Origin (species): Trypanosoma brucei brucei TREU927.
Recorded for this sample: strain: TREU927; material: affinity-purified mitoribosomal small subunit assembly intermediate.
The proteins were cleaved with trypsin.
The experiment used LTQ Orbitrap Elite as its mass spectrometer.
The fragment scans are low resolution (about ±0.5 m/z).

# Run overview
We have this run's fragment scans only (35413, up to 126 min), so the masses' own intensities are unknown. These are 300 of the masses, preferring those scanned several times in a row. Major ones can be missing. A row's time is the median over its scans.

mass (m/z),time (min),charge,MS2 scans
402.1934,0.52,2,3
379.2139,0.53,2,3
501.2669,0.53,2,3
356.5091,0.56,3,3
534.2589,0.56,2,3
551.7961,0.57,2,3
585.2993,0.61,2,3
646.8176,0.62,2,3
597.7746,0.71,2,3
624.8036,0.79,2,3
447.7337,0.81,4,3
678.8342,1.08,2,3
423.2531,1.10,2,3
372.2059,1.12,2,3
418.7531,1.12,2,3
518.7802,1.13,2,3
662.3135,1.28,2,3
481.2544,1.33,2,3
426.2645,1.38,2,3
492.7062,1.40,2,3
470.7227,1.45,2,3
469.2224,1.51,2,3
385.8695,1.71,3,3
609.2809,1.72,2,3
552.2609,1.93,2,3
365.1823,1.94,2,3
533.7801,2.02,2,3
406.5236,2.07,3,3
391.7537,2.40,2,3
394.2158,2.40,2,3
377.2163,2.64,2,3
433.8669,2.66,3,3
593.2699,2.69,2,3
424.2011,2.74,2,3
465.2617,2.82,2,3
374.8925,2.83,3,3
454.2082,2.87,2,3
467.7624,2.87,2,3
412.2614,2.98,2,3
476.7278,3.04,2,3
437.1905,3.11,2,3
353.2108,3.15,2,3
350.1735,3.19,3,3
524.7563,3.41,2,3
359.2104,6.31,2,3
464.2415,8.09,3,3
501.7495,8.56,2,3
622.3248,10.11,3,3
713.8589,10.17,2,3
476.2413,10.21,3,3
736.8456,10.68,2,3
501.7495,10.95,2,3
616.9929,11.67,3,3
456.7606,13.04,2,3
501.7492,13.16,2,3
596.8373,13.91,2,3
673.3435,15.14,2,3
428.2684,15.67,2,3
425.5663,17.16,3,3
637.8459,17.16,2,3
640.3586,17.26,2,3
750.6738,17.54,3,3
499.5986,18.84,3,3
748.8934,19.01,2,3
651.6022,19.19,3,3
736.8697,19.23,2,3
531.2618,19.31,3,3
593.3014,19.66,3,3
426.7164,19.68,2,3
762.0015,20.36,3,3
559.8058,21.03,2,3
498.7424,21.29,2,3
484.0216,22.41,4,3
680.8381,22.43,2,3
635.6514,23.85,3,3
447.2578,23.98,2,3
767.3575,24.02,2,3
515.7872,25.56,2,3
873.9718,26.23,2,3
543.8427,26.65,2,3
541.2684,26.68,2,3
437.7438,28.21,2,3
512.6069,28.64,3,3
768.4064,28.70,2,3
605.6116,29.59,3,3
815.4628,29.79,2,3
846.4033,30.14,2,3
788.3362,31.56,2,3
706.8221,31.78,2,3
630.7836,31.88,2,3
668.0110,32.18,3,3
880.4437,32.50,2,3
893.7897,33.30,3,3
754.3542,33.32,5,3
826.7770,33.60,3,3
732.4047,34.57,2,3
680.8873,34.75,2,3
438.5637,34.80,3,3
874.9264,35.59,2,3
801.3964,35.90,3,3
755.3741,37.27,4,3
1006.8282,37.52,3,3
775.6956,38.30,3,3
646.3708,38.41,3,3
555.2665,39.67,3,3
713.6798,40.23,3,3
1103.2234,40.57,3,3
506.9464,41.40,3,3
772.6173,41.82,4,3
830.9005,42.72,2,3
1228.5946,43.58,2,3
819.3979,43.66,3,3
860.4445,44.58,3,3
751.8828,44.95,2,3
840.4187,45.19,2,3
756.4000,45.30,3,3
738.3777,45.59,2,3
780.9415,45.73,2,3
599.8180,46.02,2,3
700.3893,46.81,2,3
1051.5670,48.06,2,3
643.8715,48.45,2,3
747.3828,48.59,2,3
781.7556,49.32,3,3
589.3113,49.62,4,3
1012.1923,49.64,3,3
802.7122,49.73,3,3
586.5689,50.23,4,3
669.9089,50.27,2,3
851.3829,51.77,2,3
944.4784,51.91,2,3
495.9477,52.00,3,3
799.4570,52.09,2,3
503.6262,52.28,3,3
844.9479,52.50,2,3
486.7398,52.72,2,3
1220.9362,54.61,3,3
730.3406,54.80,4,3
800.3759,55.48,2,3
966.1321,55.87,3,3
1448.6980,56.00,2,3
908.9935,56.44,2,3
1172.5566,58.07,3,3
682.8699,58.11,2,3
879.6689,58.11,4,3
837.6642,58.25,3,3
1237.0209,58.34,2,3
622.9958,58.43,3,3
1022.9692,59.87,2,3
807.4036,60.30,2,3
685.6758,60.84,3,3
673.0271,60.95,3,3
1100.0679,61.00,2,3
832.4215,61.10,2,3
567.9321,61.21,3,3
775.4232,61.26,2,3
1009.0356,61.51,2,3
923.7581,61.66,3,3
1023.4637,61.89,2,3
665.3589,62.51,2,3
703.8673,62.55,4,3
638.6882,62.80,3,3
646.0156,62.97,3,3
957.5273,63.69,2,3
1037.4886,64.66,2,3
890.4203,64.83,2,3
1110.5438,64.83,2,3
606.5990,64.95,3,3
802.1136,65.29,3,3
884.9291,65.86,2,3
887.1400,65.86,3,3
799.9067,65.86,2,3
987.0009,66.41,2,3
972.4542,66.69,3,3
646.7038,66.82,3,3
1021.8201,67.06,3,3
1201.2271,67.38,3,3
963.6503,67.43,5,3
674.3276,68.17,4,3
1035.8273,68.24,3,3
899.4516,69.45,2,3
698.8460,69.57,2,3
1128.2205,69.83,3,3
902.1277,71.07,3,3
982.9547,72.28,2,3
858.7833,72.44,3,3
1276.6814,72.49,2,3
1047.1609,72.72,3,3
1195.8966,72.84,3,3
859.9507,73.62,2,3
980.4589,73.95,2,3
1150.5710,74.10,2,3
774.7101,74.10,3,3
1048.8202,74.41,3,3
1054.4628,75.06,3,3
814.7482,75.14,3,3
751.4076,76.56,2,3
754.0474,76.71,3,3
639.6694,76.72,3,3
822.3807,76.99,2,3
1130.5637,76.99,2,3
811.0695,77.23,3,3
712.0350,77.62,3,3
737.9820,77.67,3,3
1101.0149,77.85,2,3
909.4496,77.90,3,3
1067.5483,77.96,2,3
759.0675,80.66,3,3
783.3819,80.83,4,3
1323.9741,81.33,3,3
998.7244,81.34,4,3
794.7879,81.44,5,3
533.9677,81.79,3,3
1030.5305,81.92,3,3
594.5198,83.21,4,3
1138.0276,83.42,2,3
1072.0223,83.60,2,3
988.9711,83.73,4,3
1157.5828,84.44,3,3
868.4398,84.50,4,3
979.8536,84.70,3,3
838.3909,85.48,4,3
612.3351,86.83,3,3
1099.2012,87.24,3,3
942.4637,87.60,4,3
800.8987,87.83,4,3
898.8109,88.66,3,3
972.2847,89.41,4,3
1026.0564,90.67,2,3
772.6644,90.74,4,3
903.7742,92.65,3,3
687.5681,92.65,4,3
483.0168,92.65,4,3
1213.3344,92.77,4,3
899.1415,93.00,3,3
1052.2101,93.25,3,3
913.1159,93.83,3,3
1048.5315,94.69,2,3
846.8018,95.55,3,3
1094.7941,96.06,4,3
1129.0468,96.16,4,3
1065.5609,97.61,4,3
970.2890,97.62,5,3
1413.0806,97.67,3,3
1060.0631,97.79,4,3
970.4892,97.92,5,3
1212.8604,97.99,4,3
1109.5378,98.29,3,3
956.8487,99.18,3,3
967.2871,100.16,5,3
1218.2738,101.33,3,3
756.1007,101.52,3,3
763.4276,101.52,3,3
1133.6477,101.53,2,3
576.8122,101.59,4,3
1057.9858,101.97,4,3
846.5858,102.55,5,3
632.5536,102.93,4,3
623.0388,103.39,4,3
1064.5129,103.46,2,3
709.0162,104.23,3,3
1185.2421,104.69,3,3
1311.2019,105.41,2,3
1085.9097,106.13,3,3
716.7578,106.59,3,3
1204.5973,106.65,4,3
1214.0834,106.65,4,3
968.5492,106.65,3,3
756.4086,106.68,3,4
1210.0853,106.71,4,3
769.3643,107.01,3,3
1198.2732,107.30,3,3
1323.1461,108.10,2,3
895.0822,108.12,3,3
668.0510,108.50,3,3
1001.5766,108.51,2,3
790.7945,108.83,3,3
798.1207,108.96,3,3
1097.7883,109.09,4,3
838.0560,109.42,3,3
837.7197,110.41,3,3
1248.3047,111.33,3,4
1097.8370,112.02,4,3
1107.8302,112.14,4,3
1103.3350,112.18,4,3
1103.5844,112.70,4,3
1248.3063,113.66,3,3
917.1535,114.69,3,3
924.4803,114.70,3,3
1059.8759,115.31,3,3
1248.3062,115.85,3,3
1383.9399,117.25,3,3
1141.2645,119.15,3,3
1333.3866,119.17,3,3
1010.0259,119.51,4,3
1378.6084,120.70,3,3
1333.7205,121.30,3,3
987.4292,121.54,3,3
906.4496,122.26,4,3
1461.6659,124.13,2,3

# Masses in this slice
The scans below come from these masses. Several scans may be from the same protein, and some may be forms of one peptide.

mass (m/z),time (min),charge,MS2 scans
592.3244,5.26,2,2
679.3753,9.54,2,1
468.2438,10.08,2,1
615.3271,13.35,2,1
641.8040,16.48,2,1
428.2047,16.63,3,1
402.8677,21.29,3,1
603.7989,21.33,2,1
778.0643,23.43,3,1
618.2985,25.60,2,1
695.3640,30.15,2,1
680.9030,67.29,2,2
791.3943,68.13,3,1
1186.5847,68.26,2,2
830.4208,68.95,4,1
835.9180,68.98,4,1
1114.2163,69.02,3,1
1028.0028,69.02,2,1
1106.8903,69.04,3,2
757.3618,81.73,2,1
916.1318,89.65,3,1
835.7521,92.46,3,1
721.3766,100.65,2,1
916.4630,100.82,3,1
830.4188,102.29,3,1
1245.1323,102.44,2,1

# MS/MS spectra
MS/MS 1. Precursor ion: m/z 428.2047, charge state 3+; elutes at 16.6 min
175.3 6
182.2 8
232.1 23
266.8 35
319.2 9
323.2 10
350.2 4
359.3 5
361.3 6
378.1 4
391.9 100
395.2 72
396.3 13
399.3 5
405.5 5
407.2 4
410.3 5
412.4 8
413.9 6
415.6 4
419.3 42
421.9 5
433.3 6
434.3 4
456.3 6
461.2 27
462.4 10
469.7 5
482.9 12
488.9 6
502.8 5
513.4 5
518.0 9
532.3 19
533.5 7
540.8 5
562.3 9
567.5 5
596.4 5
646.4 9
Interpretation: HYIFC[Carbamidomethyl]SGVGSR
Posterior probability: 0.85
Identified fragments:
175.3,y1 +R
319.2,y3 +GS
562.3,y6 +SGV
361.3,b5 2+
433.3,b7 2+ +SG
482.9,b8 2+ or y9-H2O 2+

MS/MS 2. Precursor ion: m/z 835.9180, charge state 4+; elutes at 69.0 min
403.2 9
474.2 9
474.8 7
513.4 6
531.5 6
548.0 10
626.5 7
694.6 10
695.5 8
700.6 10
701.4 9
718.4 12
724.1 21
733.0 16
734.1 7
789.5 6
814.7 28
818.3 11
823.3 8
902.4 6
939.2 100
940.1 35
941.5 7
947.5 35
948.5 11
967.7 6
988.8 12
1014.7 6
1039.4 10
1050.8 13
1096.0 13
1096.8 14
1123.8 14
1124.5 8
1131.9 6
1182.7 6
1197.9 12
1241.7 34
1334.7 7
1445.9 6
Interpretation: LGRDPPTQLTANTVPAVC[Carbamidomethyl]DAFFPGVEFVGSR plus a sodium ion in place of a proton (+21.982 Da), site not determined
Posterior probability: 0.40
Identified fragments:
694.6,y6
947.5,y9 +PGV
474.2,y9 2+
548.0,y10 2+ +F
1241.7,y11 +F
939.2,y17 2+
988.8,y18 2+ +V
1039.4,y19 2+ +T
1096.0,y20 2+ +N
1131.9,y21 2+ +A
733.0,b14 2+
1050.8,b20 2+
1124.5,b21 2+ +F
1197.9,b22 2+ +F
948.5,y9 isotope

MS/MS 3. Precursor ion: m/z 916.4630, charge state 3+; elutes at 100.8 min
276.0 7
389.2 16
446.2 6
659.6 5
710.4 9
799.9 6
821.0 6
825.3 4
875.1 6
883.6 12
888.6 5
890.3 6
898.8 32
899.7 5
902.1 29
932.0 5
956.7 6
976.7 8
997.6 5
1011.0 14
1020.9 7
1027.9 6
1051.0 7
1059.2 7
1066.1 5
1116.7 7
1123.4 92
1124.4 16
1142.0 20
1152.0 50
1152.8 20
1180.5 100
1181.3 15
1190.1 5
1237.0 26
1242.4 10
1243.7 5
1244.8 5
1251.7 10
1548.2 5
Interpretation: not identified

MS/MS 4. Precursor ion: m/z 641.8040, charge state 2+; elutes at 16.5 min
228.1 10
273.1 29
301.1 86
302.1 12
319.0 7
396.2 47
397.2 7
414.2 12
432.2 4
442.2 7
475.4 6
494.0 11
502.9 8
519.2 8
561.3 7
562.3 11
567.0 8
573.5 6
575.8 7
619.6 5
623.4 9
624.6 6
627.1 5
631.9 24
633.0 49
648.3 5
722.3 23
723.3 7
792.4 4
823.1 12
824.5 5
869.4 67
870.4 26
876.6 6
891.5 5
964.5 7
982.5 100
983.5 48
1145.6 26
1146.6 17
Interpretation: HYIFC[Carbamidomethyl]SGVGSR
Posterior probability: 0.99
Identified fragments:
475.4,y5
562.3,y6 +S
722.3,y7 +C[Carbamidomethyl]
869.4,y8 +F
982.5,y9 +I
1145.6,y10 +Y
573.5,y10 2+
301.1,b2 +HY
414.2,b3 +I
561.3,b4 +F
396.2,b3-H2O
273.1,a2
633.0,precursor-H2O 2+
723.3,y7 isotope
870.4,y8 isotope
983.5,y9 isotope
1146.6,y10 isotope

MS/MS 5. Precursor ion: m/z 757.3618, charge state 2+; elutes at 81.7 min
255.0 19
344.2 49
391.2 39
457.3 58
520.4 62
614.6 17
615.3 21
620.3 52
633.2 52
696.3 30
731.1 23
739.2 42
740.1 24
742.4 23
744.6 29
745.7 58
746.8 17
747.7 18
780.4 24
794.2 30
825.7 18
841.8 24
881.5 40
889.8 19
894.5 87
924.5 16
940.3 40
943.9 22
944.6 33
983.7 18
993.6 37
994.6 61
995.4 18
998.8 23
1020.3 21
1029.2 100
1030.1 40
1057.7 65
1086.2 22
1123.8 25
Interpretation: [Acetyl]-TEALYNFIESER
Posterior probability: 0.99
Identified fragments:
391.2,y3 +SER
520.4,y4 +E
633.2,y5 +I
780.4,y6 +F
894.5,y7 +N
1057.7,y8 +Y
344.2,b3 +[Acetyl]-TEA
457.3,b4 +L
620.3,b5 +Y
881.5,b7 +NF
994.6,b8 +I
1123.8,b9 +E
615.3,y5-H2O
255.0,b2-H2O
995.4,b8 isotope

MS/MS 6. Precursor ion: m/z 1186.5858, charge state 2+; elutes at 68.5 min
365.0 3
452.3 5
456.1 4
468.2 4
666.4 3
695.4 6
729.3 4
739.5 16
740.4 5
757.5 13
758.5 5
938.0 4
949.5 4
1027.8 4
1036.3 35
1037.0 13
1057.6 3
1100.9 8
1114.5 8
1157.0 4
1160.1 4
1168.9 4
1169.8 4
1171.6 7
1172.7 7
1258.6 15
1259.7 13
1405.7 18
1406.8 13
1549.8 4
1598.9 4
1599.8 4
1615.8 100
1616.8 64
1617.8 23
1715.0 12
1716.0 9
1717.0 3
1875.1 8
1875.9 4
Interpretation: ATEPVC[Carbamidomethyl]VPIFSNSFQGSVFSAK
Posterior probability: 0.99
Identified fragments:
452.3,y4
695.4,y7 +GSV
1057.6,y10 +SFQ
1171.6,y11 +N
1258.6,y12 +S
1405.7,y13 +F
1615.8,y15 +PI
1715.0,y16 +V
1875.1,y17 +C[Carbamidomethyl]
938.0,y17 2+
1036.3,y19 2+ +PV
1100.9,y20 2+ +E
757.5,b7
1114.5,b10 +PIF
1549.8,b14
1598.9,y15-NH3
739.5,b7-H2O
949.5,b9-H2O
729.3,a7
758.5,b7 isotope
1259.7,y12 isotope
1406.8,y13 isotope
1599.8,y15-NH3 isotope
1616.8,y15 isotope
1716.0,y16 isotope
1875.9,y17 isotope

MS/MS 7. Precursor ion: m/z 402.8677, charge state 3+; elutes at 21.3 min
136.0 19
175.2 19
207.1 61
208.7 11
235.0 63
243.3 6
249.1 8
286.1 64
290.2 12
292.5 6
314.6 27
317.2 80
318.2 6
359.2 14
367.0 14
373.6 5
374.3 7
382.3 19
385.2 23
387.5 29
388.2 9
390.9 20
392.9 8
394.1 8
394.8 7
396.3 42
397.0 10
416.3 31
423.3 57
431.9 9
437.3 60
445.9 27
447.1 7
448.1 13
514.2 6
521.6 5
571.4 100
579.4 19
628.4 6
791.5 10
Interpretation: DHNFNYVGIK
Posterior probability: 0.99
Identified fragments:
317.2,y3 +GIK
416.3,y4 +V
208.7,y4 2+
579.4,y5 +Y
290.2,y5 2+
367.0,b3 +DHN
514.2,b4 +F
628.4,b5 +N
314.6,b5 2+
791.5,b6 +Y
396.3,b6 2+
445.9,b7 2+ +V
243.3,y2-NH3
235.0,b2-H2O
397.0,precursor-H2O 3+
136.0,Y immonium

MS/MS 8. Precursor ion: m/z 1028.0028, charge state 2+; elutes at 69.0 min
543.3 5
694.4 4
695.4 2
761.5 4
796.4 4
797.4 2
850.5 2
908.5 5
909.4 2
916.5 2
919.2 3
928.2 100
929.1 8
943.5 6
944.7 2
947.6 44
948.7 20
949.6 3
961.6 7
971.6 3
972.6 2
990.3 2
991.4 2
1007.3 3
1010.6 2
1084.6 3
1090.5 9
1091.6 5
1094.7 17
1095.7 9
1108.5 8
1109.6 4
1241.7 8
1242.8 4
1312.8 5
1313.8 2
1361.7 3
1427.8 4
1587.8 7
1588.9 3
Interpretation: TVPAVC[Carbamidomethyl]DAFFPGVEFVGSR
Posterior probability: 0.99
Identified fragments:
694.4,y6
850.5,y8 +GV
947.6,y9 +P
1094.7,y10 +F
1241.7,y11 +F
1312.8,y12 +A
1427.8,y13 +D
1587.8,y14 +C[Carbamidomethyl]
928.2,y17 2+ +PAV
961.6,b9
1108.5,b10 +F
1361.7,b13 +PGV
796.4,b8-H2O
943.5,b9-H2O
1090.5,b10-H2O
695.4,y6 isotope
797.4,b8-H2O isotope
944.7,b9-H2O isotope
948.7,y9 isotope
1091.6,b10-H2O isotope
1095.7,y10 isotope
1109.6,b10 isotope
1242.8,y11 isotope
1313.8,y12 isotope
1588.9,y14 isotope

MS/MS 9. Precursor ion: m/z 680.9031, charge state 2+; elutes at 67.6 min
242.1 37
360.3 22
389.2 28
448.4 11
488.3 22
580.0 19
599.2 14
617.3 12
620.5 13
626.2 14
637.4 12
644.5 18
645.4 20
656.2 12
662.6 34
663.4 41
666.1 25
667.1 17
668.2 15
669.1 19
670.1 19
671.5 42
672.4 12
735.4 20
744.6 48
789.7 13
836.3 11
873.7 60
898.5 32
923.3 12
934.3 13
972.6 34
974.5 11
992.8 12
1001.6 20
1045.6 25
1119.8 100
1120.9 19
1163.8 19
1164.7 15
Interpretation: IQFVEPLFVIR
Posterior probability: 0.99
Identified fragments:
744.6,y6
873.7,y7 +E
972.6,y8 +V
1119.8,y9 +F
242.1,b2 +IQ
389.2,b3 +F
488.3,b4 +V
617.3,b5 +E
974.5,b8 +PLF
1045.6,a9
671.5,precursor-H2O 2+
1120.9,y9 isotope

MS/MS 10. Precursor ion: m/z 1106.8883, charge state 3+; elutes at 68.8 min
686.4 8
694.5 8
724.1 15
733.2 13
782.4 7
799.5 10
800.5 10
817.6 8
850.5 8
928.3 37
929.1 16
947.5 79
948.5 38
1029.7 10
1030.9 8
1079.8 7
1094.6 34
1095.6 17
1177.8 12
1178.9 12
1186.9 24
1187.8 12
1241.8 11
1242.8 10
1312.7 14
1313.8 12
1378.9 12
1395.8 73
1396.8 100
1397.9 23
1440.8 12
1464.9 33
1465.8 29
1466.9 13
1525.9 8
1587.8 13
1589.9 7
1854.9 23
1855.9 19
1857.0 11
Against scan 8, this peptide measures about 1263.65 Da heavier. Shared peaks include scan 8's y6, y8, y9, y10, y11, y12, y14 and y17 2+.
Interpretation: LGRDPPTQLTANTVPAVC[Carbamidomethyl]DAFFPGVEFVGSR
Posterior probability: 0.90
Identified fragments:
694.5,y6
850.5,y8 +GV
947.5,y9 +P
1094.6,y10 +F
1241.8,y11 +F
1312.7,y12 +A
1587.8,y14 +C[Carbamidomethyl]D
1854.9,y17 +PAV
928.3,y17 2+
1079.8,b10
1464.9,b14
733.2,b14 2+
1186.9,b22 2+
1177.8,b22-H2O 2+
948.5,y9 isotope
1095.6,y10 isotope
1242.8,y11 isotope
1313.8,y12 isotope
1465.8,b14 isotope
1855.9,y17 isotope

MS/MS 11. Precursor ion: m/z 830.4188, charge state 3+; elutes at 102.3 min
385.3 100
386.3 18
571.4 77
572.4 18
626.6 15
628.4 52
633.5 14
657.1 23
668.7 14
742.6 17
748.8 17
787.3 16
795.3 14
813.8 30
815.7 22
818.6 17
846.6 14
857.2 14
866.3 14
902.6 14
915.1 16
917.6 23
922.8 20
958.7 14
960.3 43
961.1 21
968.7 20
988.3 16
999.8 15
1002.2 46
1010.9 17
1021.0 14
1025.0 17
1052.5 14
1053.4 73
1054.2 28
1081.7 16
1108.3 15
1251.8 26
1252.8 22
Interpretation: NC[Carbamidomethyl]LGGPGAAVALAVSYAASMGWPLR
Posterior probability: 0.90
Identified fragments:
385.3,y3 +PLR
571.4,y4 +W
628.4,y5 +G
846.6,y7 +SM
1108.3,y23 2+
968.7,b11
1081.7,b12 +L
1251.8,b14 +AV
626.6,b14 2+
787.3,b17 2+ +SYA
866.3,b19 2+ +AS
960.3,b21 2+ +MG
1053.4,b22 2+ +W
813.8,b18-H2O 2+
857.2,b19-H2O 2+
922.8,b20-H2O 2+
742.6,y6-NH3 or b16-H2O 2+
917.6,y8 or y18 2+
386.3,y3 isotope
572.4,y4 isotope
1252.8,b14 isotope

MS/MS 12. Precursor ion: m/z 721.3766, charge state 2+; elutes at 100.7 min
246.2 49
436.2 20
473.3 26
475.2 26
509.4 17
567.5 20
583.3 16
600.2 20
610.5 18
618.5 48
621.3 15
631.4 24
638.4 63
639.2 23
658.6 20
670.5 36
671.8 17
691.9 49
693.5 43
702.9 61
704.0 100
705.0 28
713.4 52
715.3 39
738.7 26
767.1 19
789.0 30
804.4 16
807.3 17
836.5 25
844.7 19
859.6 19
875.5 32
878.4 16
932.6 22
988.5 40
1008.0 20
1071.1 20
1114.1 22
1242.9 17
Interpretation: GLLGLIASVC[Carbamidomethyl]EFY
Posterior probability: 0.90
Identified fragments:
618.5,y4
804.4,y6 +SV
875.5,y7 +A
988.5,y8 +I
567.5,b6
638.4,b7 +A
436.2,b5-H2O
1242.9,b12-H2O

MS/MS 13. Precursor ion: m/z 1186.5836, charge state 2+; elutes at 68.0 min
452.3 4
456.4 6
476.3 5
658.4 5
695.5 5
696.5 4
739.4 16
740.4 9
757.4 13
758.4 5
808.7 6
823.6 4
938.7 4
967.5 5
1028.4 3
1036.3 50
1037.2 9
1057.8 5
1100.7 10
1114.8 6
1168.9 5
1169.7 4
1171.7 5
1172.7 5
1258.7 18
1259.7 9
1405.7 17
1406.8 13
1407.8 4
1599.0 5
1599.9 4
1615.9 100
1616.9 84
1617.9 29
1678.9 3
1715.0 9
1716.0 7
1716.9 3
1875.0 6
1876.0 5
The same precursor as scan 6. Recurring here: that scan's y11, y12, y13, y15, y16, y17, y19 2+ and y20 2+.
Interpretation: ATEPVC[Carbamidomethyl]VPIFSNSFQGSVFSAK
Posterior probability: 0.99
Identified fragments:
452.3,y4
695.5,y7 +GSV
823.6,y8 +Q
1057.8,y10 +SF
1171.7,y11 +N
1258.7,y12 +S
1405.7,y13 +F
1615.9,y15 +PI
808.7,y15 2+
1715.0,y16 +V
1875.0,y17 +C[Carbamidomethyl]
1036.3,y19 2+ +PV
1100.7,y20 2+ +E
658.4,b6
757.4,b7 +V
967.5,b9 +PI
1114.8,b10 +F
1599.0,y15-NH3
739.4,b7-H2O
740.4,b7-H2O isotope
758.4,b7 isotope
1259.7,y12 isotope
1406.8,y13 isotope
1599.9,y15-NH3 isotope
1616.9,y15 isotope
1716.0,y16 isotope
1876.0,y17 isotope

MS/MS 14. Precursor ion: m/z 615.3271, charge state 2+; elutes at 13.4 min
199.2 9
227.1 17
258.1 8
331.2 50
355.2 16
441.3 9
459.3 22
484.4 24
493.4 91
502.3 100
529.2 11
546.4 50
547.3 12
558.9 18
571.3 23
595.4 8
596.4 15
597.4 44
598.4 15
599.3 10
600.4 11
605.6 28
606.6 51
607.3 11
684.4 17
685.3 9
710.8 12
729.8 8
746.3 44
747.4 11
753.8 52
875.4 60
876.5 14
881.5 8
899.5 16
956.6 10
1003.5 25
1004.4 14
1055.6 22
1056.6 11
Interpretation: LLQEEASQGVR
Posterior probability: 0.99
Identified fragments:
331.2,y3 +GVR
459.3,y4 +Q
546.4,y5 +S
746.3,y7 +EA
875.4,y8 +E
1003.5,y9 +Q
502.3,y9 2+
558.9,y10 2+ +L
227.1,b2 +LL
355.2,b3 +Q
484.4,b4 +E
684.4,b6 +EA
899.5,b8 +SQ
956.6,b9 +G
1055.6,b10 +V
441.3,y4-H2O
529.2,y5-NH3
493.4,y9-H2O 2+
595.4,b5-H2O
596.4,b5-NH3
881.5,b8-H2O
199.2,a2
606.6,precursor-H2O 2+
547.3,y5 isotope
685.3,b6 isotope
747.4,y7 isotope
876.5,y8 isotope
1004.4,y9 isotope
1056.6,b10 isotope

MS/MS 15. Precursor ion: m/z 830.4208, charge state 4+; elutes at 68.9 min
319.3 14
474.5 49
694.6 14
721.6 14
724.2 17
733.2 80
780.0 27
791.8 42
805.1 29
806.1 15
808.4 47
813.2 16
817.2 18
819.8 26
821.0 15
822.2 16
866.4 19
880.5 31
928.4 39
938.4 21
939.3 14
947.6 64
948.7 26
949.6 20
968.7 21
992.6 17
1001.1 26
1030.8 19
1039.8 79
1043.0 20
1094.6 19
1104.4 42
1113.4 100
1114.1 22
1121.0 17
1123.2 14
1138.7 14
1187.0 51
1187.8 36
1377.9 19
Same neutral mass as scan 10, in a different charge state and at about the same time. The peaks in common include scan 10's b14 2+, b22 2+, y6, y9, y10 and y17 2+.
Interpretation: LGRDPPTQLTANTVPAVC[Carbamidomethyl]DAFFPGVEFVGSR
Posterior probability: 0.90
Identified fragments:
319.3,y3 +GSR
694.6,y6 +EFV
947.6,y9 +PGV
474.5,y9 2+
1094.6,y10 +F
928.4,y17 2+
1121.0,y21 2+
733.2,b14 2+
817.2,b16 2+ +PA
866.4,b17 2+ +V
1039.8,b20 2+ +C[Carbamidomethyl]DA
1113.4,b21 2+ +F
1187.0,b22 2+ +F
1377.9,b26 2+
968.7,y18-H2O 2+
1030.8,b20-H2O 2+
948.7,y9 isotope

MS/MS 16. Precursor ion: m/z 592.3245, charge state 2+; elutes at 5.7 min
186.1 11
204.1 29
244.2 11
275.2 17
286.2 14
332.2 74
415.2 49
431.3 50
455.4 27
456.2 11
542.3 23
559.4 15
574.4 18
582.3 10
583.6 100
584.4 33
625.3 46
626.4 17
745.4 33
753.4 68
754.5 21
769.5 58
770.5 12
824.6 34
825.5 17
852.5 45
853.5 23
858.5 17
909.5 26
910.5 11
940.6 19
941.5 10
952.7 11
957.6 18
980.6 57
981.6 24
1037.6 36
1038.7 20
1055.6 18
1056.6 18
Interpretation: REEPIQVGAGK
Posterior probability: 0.99
Identified fragments:
204.1,y2 +GK
275.2,y3 +A
332.2,y4 +G
431.3,y5 +V
559.4,y6 +Q
769.5,y8 +PI
286.2,b2 +RE
415.2,b3 +E
625.3,b5 +PI
753.4,b6 +Q
852.5,b7 +V
909.5,b8 +G
455.4,b8 2+
980.6,b9 +A
1037.6,b10 +G
186.1,y2-H2O
542.3,y6-NH3
583.6,precursor-H2O 2+
626.4,b5 isotope
754.5,b6 isotope
770.5,y8 isotope
853.5,b7 isotope
910.5,b8 isotope
981.6,b9 isotope
1038.7,b10 isotope

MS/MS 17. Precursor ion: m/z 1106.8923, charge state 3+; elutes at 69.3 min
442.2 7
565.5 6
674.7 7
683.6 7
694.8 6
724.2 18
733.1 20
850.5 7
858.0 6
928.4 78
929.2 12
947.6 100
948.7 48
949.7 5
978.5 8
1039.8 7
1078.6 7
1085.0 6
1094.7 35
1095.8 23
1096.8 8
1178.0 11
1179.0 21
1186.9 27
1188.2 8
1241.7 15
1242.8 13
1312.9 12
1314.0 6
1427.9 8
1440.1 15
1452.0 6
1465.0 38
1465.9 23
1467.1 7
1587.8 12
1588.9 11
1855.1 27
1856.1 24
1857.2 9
Same neutral mass as scan 15, in a different charge state and at about the same time. Shared peaks include that scan's b14 2+, b20 2+, b22 2+, y9, y10 and y17 2+.
Interpretation: LGRDPPTQLTANTVPAVC[Carbamidomethyl]DAFFPGVEFVGSR
Posterior probability: 0.90
Identified fragments:
565.5,y5
850.5,y8 +GVE
947.6,y9 +P
1094.7,y10 +F
1241.7,y11 +F
1312.9,y12 +A
1427.9,y13 +D
1587.8,y14 +C[Carbamidomethyl]
1855.1,y17 +PAV
928.4,y17 2+
1085.0,y20 2+ +NTV
442.2,b4
978.5,b9
683.6,b13 2+
1465.0,b14 +V
733.1,b14 2+
1039.8,b20 2+
1186.9,b22 2+ +FF
724.2,b14-H2O 2+
1178.0,b22-H2O 2+
948.7,y9 isotope
1095.8,y10 isotope
1242.8,y11 isotope
1314.0,y12 isotope
1465.9,b14 isotope
1588.9,y14 isotope
1856.1,y17 isotope

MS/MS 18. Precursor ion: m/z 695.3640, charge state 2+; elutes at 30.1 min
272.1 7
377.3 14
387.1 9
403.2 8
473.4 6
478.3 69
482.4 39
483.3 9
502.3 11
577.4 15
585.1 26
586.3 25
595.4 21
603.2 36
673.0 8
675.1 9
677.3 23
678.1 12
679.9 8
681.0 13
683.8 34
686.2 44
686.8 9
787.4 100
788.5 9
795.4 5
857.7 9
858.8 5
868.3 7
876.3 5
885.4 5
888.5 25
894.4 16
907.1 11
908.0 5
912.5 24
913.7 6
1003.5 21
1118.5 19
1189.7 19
Interpretation: SLATELSDAVEVR
Posterior probability: 0.55
Identified fragments:
403.2,y3 +EVR
888.5,y8
1118.5,y10 +TE
1189.7,y11 +A
595.4,y11 2+
272.1,b3 +SLA
502.3,b5 or y4
686.2,precursor-H2O 2+

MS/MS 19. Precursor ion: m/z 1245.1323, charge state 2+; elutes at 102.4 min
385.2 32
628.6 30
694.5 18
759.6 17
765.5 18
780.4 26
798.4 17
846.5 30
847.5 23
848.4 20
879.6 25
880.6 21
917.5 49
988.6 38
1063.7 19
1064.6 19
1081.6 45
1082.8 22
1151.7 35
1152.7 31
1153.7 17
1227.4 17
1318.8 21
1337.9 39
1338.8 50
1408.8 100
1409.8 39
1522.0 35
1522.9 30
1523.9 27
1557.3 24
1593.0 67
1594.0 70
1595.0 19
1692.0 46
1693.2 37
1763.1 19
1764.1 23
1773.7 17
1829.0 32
Same neutral mass as scan 11, in a different charge state and at about the same time. The peaks in common include scan 11's b12, y3, y5 and y7.
Interpretation: NC[Carbamidomethyl]LGGPGAAVALAVSYAASMGWPLR
Posterior probability: 0.90
Identified fragments:
385.2,y3 +PLR
628.6,y5 +GW
759.6,y6 +M
846.5,y7 +S
917.5,y8 +A
988.6,y9 +A
1151.7,y10 +Y
1337.9,y12 +VS
1408.8,y13 +A
1522.0,y14 +L
1593.0,y15 +A
1692.0,y16 +V
1763.1,y17 +A
798.4,b9
1081.6,b12 +VAL
1338.8,b15 +AVS
780.4,b9-H2O
879.6,b10-H2O
1063.7,b12-H2O
1064.6,b12-NH3
1082.8,b12 isotope
1409.8,y13 isotope
1522.9,y14 isotope
1594.0,y15 isotope
1764.1,y17 isotope

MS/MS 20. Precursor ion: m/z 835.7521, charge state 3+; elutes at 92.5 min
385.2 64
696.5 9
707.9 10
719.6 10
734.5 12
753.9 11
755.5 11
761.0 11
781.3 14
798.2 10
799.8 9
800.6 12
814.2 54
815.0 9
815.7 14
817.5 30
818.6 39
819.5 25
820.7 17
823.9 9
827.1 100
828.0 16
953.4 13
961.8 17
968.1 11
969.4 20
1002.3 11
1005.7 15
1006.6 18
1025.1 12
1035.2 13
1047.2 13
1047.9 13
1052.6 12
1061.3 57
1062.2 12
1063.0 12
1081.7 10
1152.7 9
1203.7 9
Against scan 19, this peptide measures about 15.98 Da heavier. The peaks in common include that scan's b9, b12 and y3.
Interpretation: NC[Carbamidomethyl]LGGPGAAVALAVSYAASM[Oxidation]GWPLR
Posterior probability: 0.90
Identified fragments:
385.2,y3 +PLR
798.2,b9
1081.7,b12 +VAL
1152.7,b13 +A
968.1,b21 2+
1061.3,b22 2+ +W
781.3,b9-NH3

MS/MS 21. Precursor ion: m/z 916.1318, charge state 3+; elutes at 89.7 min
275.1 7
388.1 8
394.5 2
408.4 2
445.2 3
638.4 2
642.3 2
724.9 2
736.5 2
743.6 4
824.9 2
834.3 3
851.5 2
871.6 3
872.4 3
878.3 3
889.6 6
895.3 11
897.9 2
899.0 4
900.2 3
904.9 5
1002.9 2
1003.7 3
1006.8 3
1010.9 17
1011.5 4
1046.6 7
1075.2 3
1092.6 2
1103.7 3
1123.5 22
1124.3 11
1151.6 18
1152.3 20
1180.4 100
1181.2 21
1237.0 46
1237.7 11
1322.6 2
Against scan 11, the neutral mass is about 257.14 Da heavier. Shifted by that mass, divided by the ion's charge: that scan's y3 to 642.3 (y5 here), y7 to 1103.7 (y9 here), y23 2+ to 1237.0 (y25 2+ here).
Interpretation: NC[Carbamidomethyl]LGGPGAAVALAVSYAASMGWPLREK
Posterior probability: 0.90
Identified fragments:
642.3,y5
1103.7,y9
1010.9,y19 2+
1123.5,y22 2+ +PGA
1151.6,y23 2+ +G
1180.4,y24 2+ +G
1237.0,y25 2+ +L
878.3,y26 3+ +C[Carbamidomethyl]
275.1,b2 +NC[Carbamidomethyl]
388.1,b3 +L
445.2,b4 +G
638.4,b7-H2O
1092.6,b23-H2O 2+

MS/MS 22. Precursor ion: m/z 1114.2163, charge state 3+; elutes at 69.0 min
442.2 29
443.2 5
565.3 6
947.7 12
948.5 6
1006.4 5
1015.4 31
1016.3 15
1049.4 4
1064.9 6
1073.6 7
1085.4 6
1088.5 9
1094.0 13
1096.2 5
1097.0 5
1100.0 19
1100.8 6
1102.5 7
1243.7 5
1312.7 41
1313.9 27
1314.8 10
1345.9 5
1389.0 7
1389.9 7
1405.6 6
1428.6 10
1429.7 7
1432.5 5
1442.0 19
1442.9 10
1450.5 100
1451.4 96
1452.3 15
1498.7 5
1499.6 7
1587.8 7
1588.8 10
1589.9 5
Interpretation: unidentified

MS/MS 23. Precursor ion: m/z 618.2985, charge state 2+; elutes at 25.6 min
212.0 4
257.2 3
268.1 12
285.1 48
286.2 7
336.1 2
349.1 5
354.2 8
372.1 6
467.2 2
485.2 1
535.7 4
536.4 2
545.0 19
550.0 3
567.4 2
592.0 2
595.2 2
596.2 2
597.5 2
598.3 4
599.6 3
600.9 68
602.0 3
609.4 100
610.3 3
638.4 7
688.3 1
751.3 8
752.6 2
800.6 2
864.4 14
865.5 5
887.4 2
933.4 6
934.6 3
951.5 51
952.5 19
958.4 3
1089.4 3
Interpretation: FHSLLC[Carbamidomethyl]EAMK
Posterior probability: 0.99
Identified fragments:
349.1,y3 +AMK
638.4,y5 +C[Carbamidomethyl]E
751.3,y6 +L
864.4,y7 +L
951.5,y8 +S
545.0,y9 2+ +H
285.1,b2 +FH
372.1,b3 +S
485.2,b4 +L
598.3,b5 +L
887.4,b7 +C[Carbamidomethyl]E
958.4,b8 +A
1089.4,b9 +M
933.4,y8-H2O
535.7,y9-H2O 2+
268.1,b2-NH3
354.2,b3-H2O
467.2,b4-H2O
257.2,a2
609.4,precursor-H2O 2+
865.5,y7 isotope
934.6,y8-H2O isotope
952.5,y8 isotope

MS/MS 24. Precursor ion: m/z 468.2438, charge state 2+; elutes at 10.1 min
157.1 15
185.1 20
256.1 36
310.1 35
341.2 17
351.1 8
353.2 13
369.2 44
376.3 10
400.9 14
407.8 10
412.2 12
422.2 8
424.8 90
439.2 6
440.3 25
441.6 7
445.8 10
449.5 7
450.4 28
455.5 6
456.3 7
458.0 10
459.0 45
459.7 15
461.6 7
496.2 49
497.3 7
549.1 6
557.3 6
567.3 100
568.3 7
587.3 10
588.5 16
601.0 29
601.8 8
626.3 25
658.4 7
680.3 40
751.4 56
Interpretation: SPALAGEYK
Posterior probability: 0.99
Identified fragments:
310.1,y2 +YK
439.2,y3 +E
496.2,y4 +G
567.3,y5 +A
680.3,y6 +L
751.4,y7 +A
376.3,y7 2+
424.8,y8 2+ +P
185.1,b2 +SP
256.1,b3 +A
369.2,b4 +L
440.3,b5 +A
497.3,b6 +G
626.3,b7 +E
549.1,y5-H2O
351.1,b4-H2O
157.1,a2
412.2,a5
422.2,b5-H2O or y3-NH3
459.0,precursor-H2O 2+
568.3,y5 isotope

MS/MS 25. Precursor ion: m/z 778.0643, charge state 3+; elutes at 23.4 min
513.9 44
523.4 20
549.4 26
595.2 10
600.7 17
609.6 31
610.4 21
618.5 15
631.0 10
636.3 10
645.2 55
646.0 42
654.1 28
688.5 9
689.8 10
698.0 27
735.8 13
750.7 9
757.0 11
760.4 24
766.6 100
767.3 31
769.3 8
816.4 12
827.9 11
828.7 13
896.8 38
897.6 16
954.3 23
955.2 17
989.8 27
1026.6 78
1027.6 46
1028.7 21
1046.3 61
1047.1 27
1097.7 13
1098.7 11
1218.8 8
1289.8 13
Interpretation: QILADHLYGSHAPLQQQQER
Posterior probability: 0.99
Identified fragments:
688.5,y5
816.4,y6 +Q
1026.6,y8 +PL
513.9,y8 2+
1097.7,y9 +A
689.8,y12 2+ +GSH
827.9,y14 2+ +LY
896.8,y15 2+ +H
954.3,y16 2+ +D
989.8,y17 2+ +A
1046.3,y18 2+ +L
698.0,y18 3+
735.8,y19 3+ +I
618.5,b11 2+
654.1,b12 2+ +A
523.4,b5-H2O
1027.6,y8 isotope

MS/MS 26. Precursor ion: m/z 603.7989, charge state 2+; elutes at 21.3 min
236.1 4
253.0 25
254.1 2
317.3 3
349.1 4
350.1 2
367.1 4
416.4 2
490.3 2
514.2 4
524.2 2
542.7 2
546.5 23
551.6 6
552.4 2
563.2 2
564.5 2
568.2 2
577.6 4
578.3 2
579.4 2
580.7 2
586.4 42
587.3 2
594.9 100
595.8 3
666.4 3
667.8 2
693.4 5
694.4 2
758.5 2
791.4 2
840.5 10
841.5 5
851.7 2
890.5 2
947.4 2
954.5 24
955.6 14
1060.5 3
The same neutral mass as scan 7, in a different charge state and at about the same time. Recurring here: that scan's b3, b4, b6, y3 and y5.
Interpretation: DHNFNYVGIK
Posterior probability: 0.99
Identified fragments:
317.3,y3 +GIK
579.4,y5 +YV
693.4,y6 +N
840.5,y7 +F
954.5,y8 +N
546.5,y9 2+ +H
253.0,b2 +DH
367.1,b3 +N
514.2,b4 +F
791.4,b6 +NY
947.4,b8 +VG
1060.5,b9 +I
236.1,b2-NH3
349.1,b3-H2O
594.9,precursor-H2O 2+
694.4,y6 isotope
841.5,y7 isotope
955.6,y8 isotope

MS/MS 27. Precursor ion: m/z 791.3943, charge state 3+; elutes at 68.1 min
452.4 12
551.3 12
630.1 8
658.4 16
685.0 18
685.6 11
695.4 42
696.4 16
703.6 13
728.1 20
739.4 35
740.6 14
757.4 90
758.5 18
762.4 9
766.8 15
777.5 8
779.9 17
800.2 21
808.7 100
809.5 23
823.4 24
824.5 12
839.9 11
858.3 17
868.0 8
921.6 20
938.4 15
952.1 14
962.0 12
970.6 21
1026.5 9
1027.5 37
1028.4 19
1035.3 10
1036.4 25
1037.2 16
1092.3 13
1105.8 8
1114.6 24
Same neutral mass as scan 6, in a different charge state and at about the same time. Recurring here: that scan's b7, b10, y4 and y7.
Interpretation: ATEPVC[Carbamidomethyl]VPIFSNSFQGSVFSAK
Posterior probability: 0.99
Identified fragments:
452.4,y4
551.3,y5 +V
695.4,y7 +GS
823.4,y8 +Q
970.6,y9 +F
630.1,y12 2+ +SNS
703.6,y13 2+ +F
808.7,y15 2+ +PI
858.3,y16 2+ +V
757.4,b7
1114.6,b10 +PIF
839.9,b15 2+
868.0,b16 2+ +G
739.4,b7-H2O
952.1,b18-H2O 2+
658.4,b6 or b12 2+
1027.5,y19-H2O 2+ or y19-NH3 2+
696.4,y7 isotope
740.6,b7-H2O isotope
758.5,b7 isotope
824.5,y8 isotope

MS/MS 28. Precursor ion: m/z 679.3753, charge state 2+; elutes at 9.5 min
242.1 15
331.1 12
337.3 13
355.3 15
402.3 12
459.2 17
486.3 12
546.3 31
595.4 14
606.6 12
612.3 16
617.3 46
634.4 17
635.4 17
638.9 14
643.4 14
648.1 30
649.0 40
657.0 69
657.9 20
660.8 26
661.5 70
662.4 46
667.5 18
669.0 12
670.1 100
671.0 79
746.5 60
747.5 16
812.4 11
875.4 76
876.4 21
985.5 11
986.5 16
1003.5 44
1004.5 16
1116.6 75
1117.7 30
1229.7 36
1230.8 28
Against scan 14, this peptide measures about 128.10 Da heavier. Shared peaks include scan 14's y3, y4, y5, y7, y8 and y9. Moved by the same mass: that scan's b2 to 355.3 (b3 here), b4 to 612.3 (b5 here), b6 to 812.4 (b7 here).
Interpretation: KLLQEEASQGVR
Posterior probability: 0.99
Identified fragments:
331.1,y3 +GVR
459.2,y4 +Q
546.3,y5 +S
617.3,y6 +A
746.5,y7 +E
875.4,y8 +E
1003.5,y9 +Q
1116.6,y10 +L
1229.7,y11 +L
242.1,b2 +KL
355.3,b3 +L
612.3,b5 +QE
812.4,b7 +EA
985.5,y9-H2O
986.5,y9-NH3
337.3,b3-H2O
595.4,b5-NH3
670.1,precursor-H2O 2+
747.5,y7 isotope
876.4,y8 isotope
1004.5,y9 isotope
1117.7,y10 isotope
1230.8,y11 isotope

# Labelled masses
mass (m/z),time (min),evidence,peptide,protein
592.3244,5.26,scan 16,REEPIQVGAGK,H2F2
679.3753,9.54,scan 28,KLLQEEASQGVR,Archaic Translocase of outer membrane 14 kDa subunit (Q385K8)
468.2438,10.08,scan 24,SPALAGEYK,H2F2
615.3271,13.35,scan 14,LLQEEASQGVR,Archaic Translocase of outer membrane 14 kDa subunit (Q385K8)
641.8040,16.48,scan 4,HYIFC[Carbamidomethyl]SGVGSR,H2F2
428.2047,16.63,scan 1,HYIFC[Carbamidomethyl]SGVGSR,H2F2
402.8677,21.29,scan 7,DHNFNYVGIK,H2F2
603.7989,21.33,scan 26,DHNFNYVGIK,H2F2
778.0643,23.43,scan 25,QILADHLYGSHAPLQQQQER,Archaic Translocase of outer membrane 14 kDa subunit (Q385K8)
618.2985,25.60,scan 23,FHSLLC[Carbamidomethyl]EAMK,H2F2
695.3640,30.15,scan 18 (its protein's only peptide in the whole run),SLATELSDAVEVR (uncertain),"Tb08.28A12.290, if the peptide is right (rests on one peptide)"
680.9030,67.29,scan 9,IQFVEPLFVIR,H2F2
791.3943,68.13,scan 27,ATEPVC[Carbamidomethyl]VPIFSNSFQGSVFSAK,H2F2
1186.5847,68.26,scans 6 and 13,ATEPVC[Carbamidomethyl]VPIFSNSFQGSVFSAK,H2F2
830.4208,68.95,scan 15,LGRDPPTQLTANTVPAVC[Carbamidomethyl]DAFFPGVEFVGSR,H2F2
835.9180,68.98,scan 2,LGRDPPTQLTANTVPAVC[Carbamidomethyl]DAFFPGVEFVGSR with a sodium ion in place of a proton (+21.982 Da); the site is not settled (only a guess),"H2F2, if the peptide is right"
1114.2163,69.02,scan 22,unknown,-
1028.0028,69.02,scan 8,TVPAVC[Carbamidomethyl]DAFFPGVEFVGSR,H2F2
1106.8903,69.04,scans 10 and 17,LGRDPPTQLTANTVPAVC[Carbamidomethyl]DAFFPGVEFVGSR,H2F2
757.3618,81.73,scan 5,[Acetyl]-TEALYNFIESER,Archaic Translocase of outer membrane 14 kDa subunit (Q385K8)
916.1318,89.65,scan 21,NC[Carbamidomethyl]LGGPGAAVALAVSYAASMGWPLREK,H2F2
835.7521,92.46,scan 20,NC[Carbamidomethyl]LGGPGAAVALAVSYAASM[Oxidation]GWPLR,H2F2
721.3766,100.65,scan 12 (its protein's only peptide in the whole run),GLLGLIASVC[Carbamidomethyl]EFY,Gim5A protein (Q38DN1) (rests on one peptide)
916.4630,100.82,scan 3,unknown,-
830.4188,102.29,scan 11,NC[Carbamidomethyl]LGGPGAAVALAVSYAASMGWPLR,H2F2
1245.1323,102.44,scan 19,NC[Carbamidomethyl]LGGPGAAVALAVSYAASMGWPLR,H2F2

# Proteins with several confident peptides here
- Scans 1, 4, 6, 7, 8, 9, 10, 11, 13, 15, 16, 17, 19, 20, 21, 23, 24, 26 and 27: 11 peptides of REH2-associated factor 2 (H2F2, Q584U2). These scans cover residues 50-69, 83-104, 108-149 and 196-253 of its 267 residues. Scan 2 may belong here too.
- Scans 5, 14, 25 and 28: 4 peptides of Archaic Translocase of outer membrane 14 kDa subunit (Tb11.02.3310, Q385K8). These scans cover residues 2-13, 59-78 and 87-98 of its 119 residues.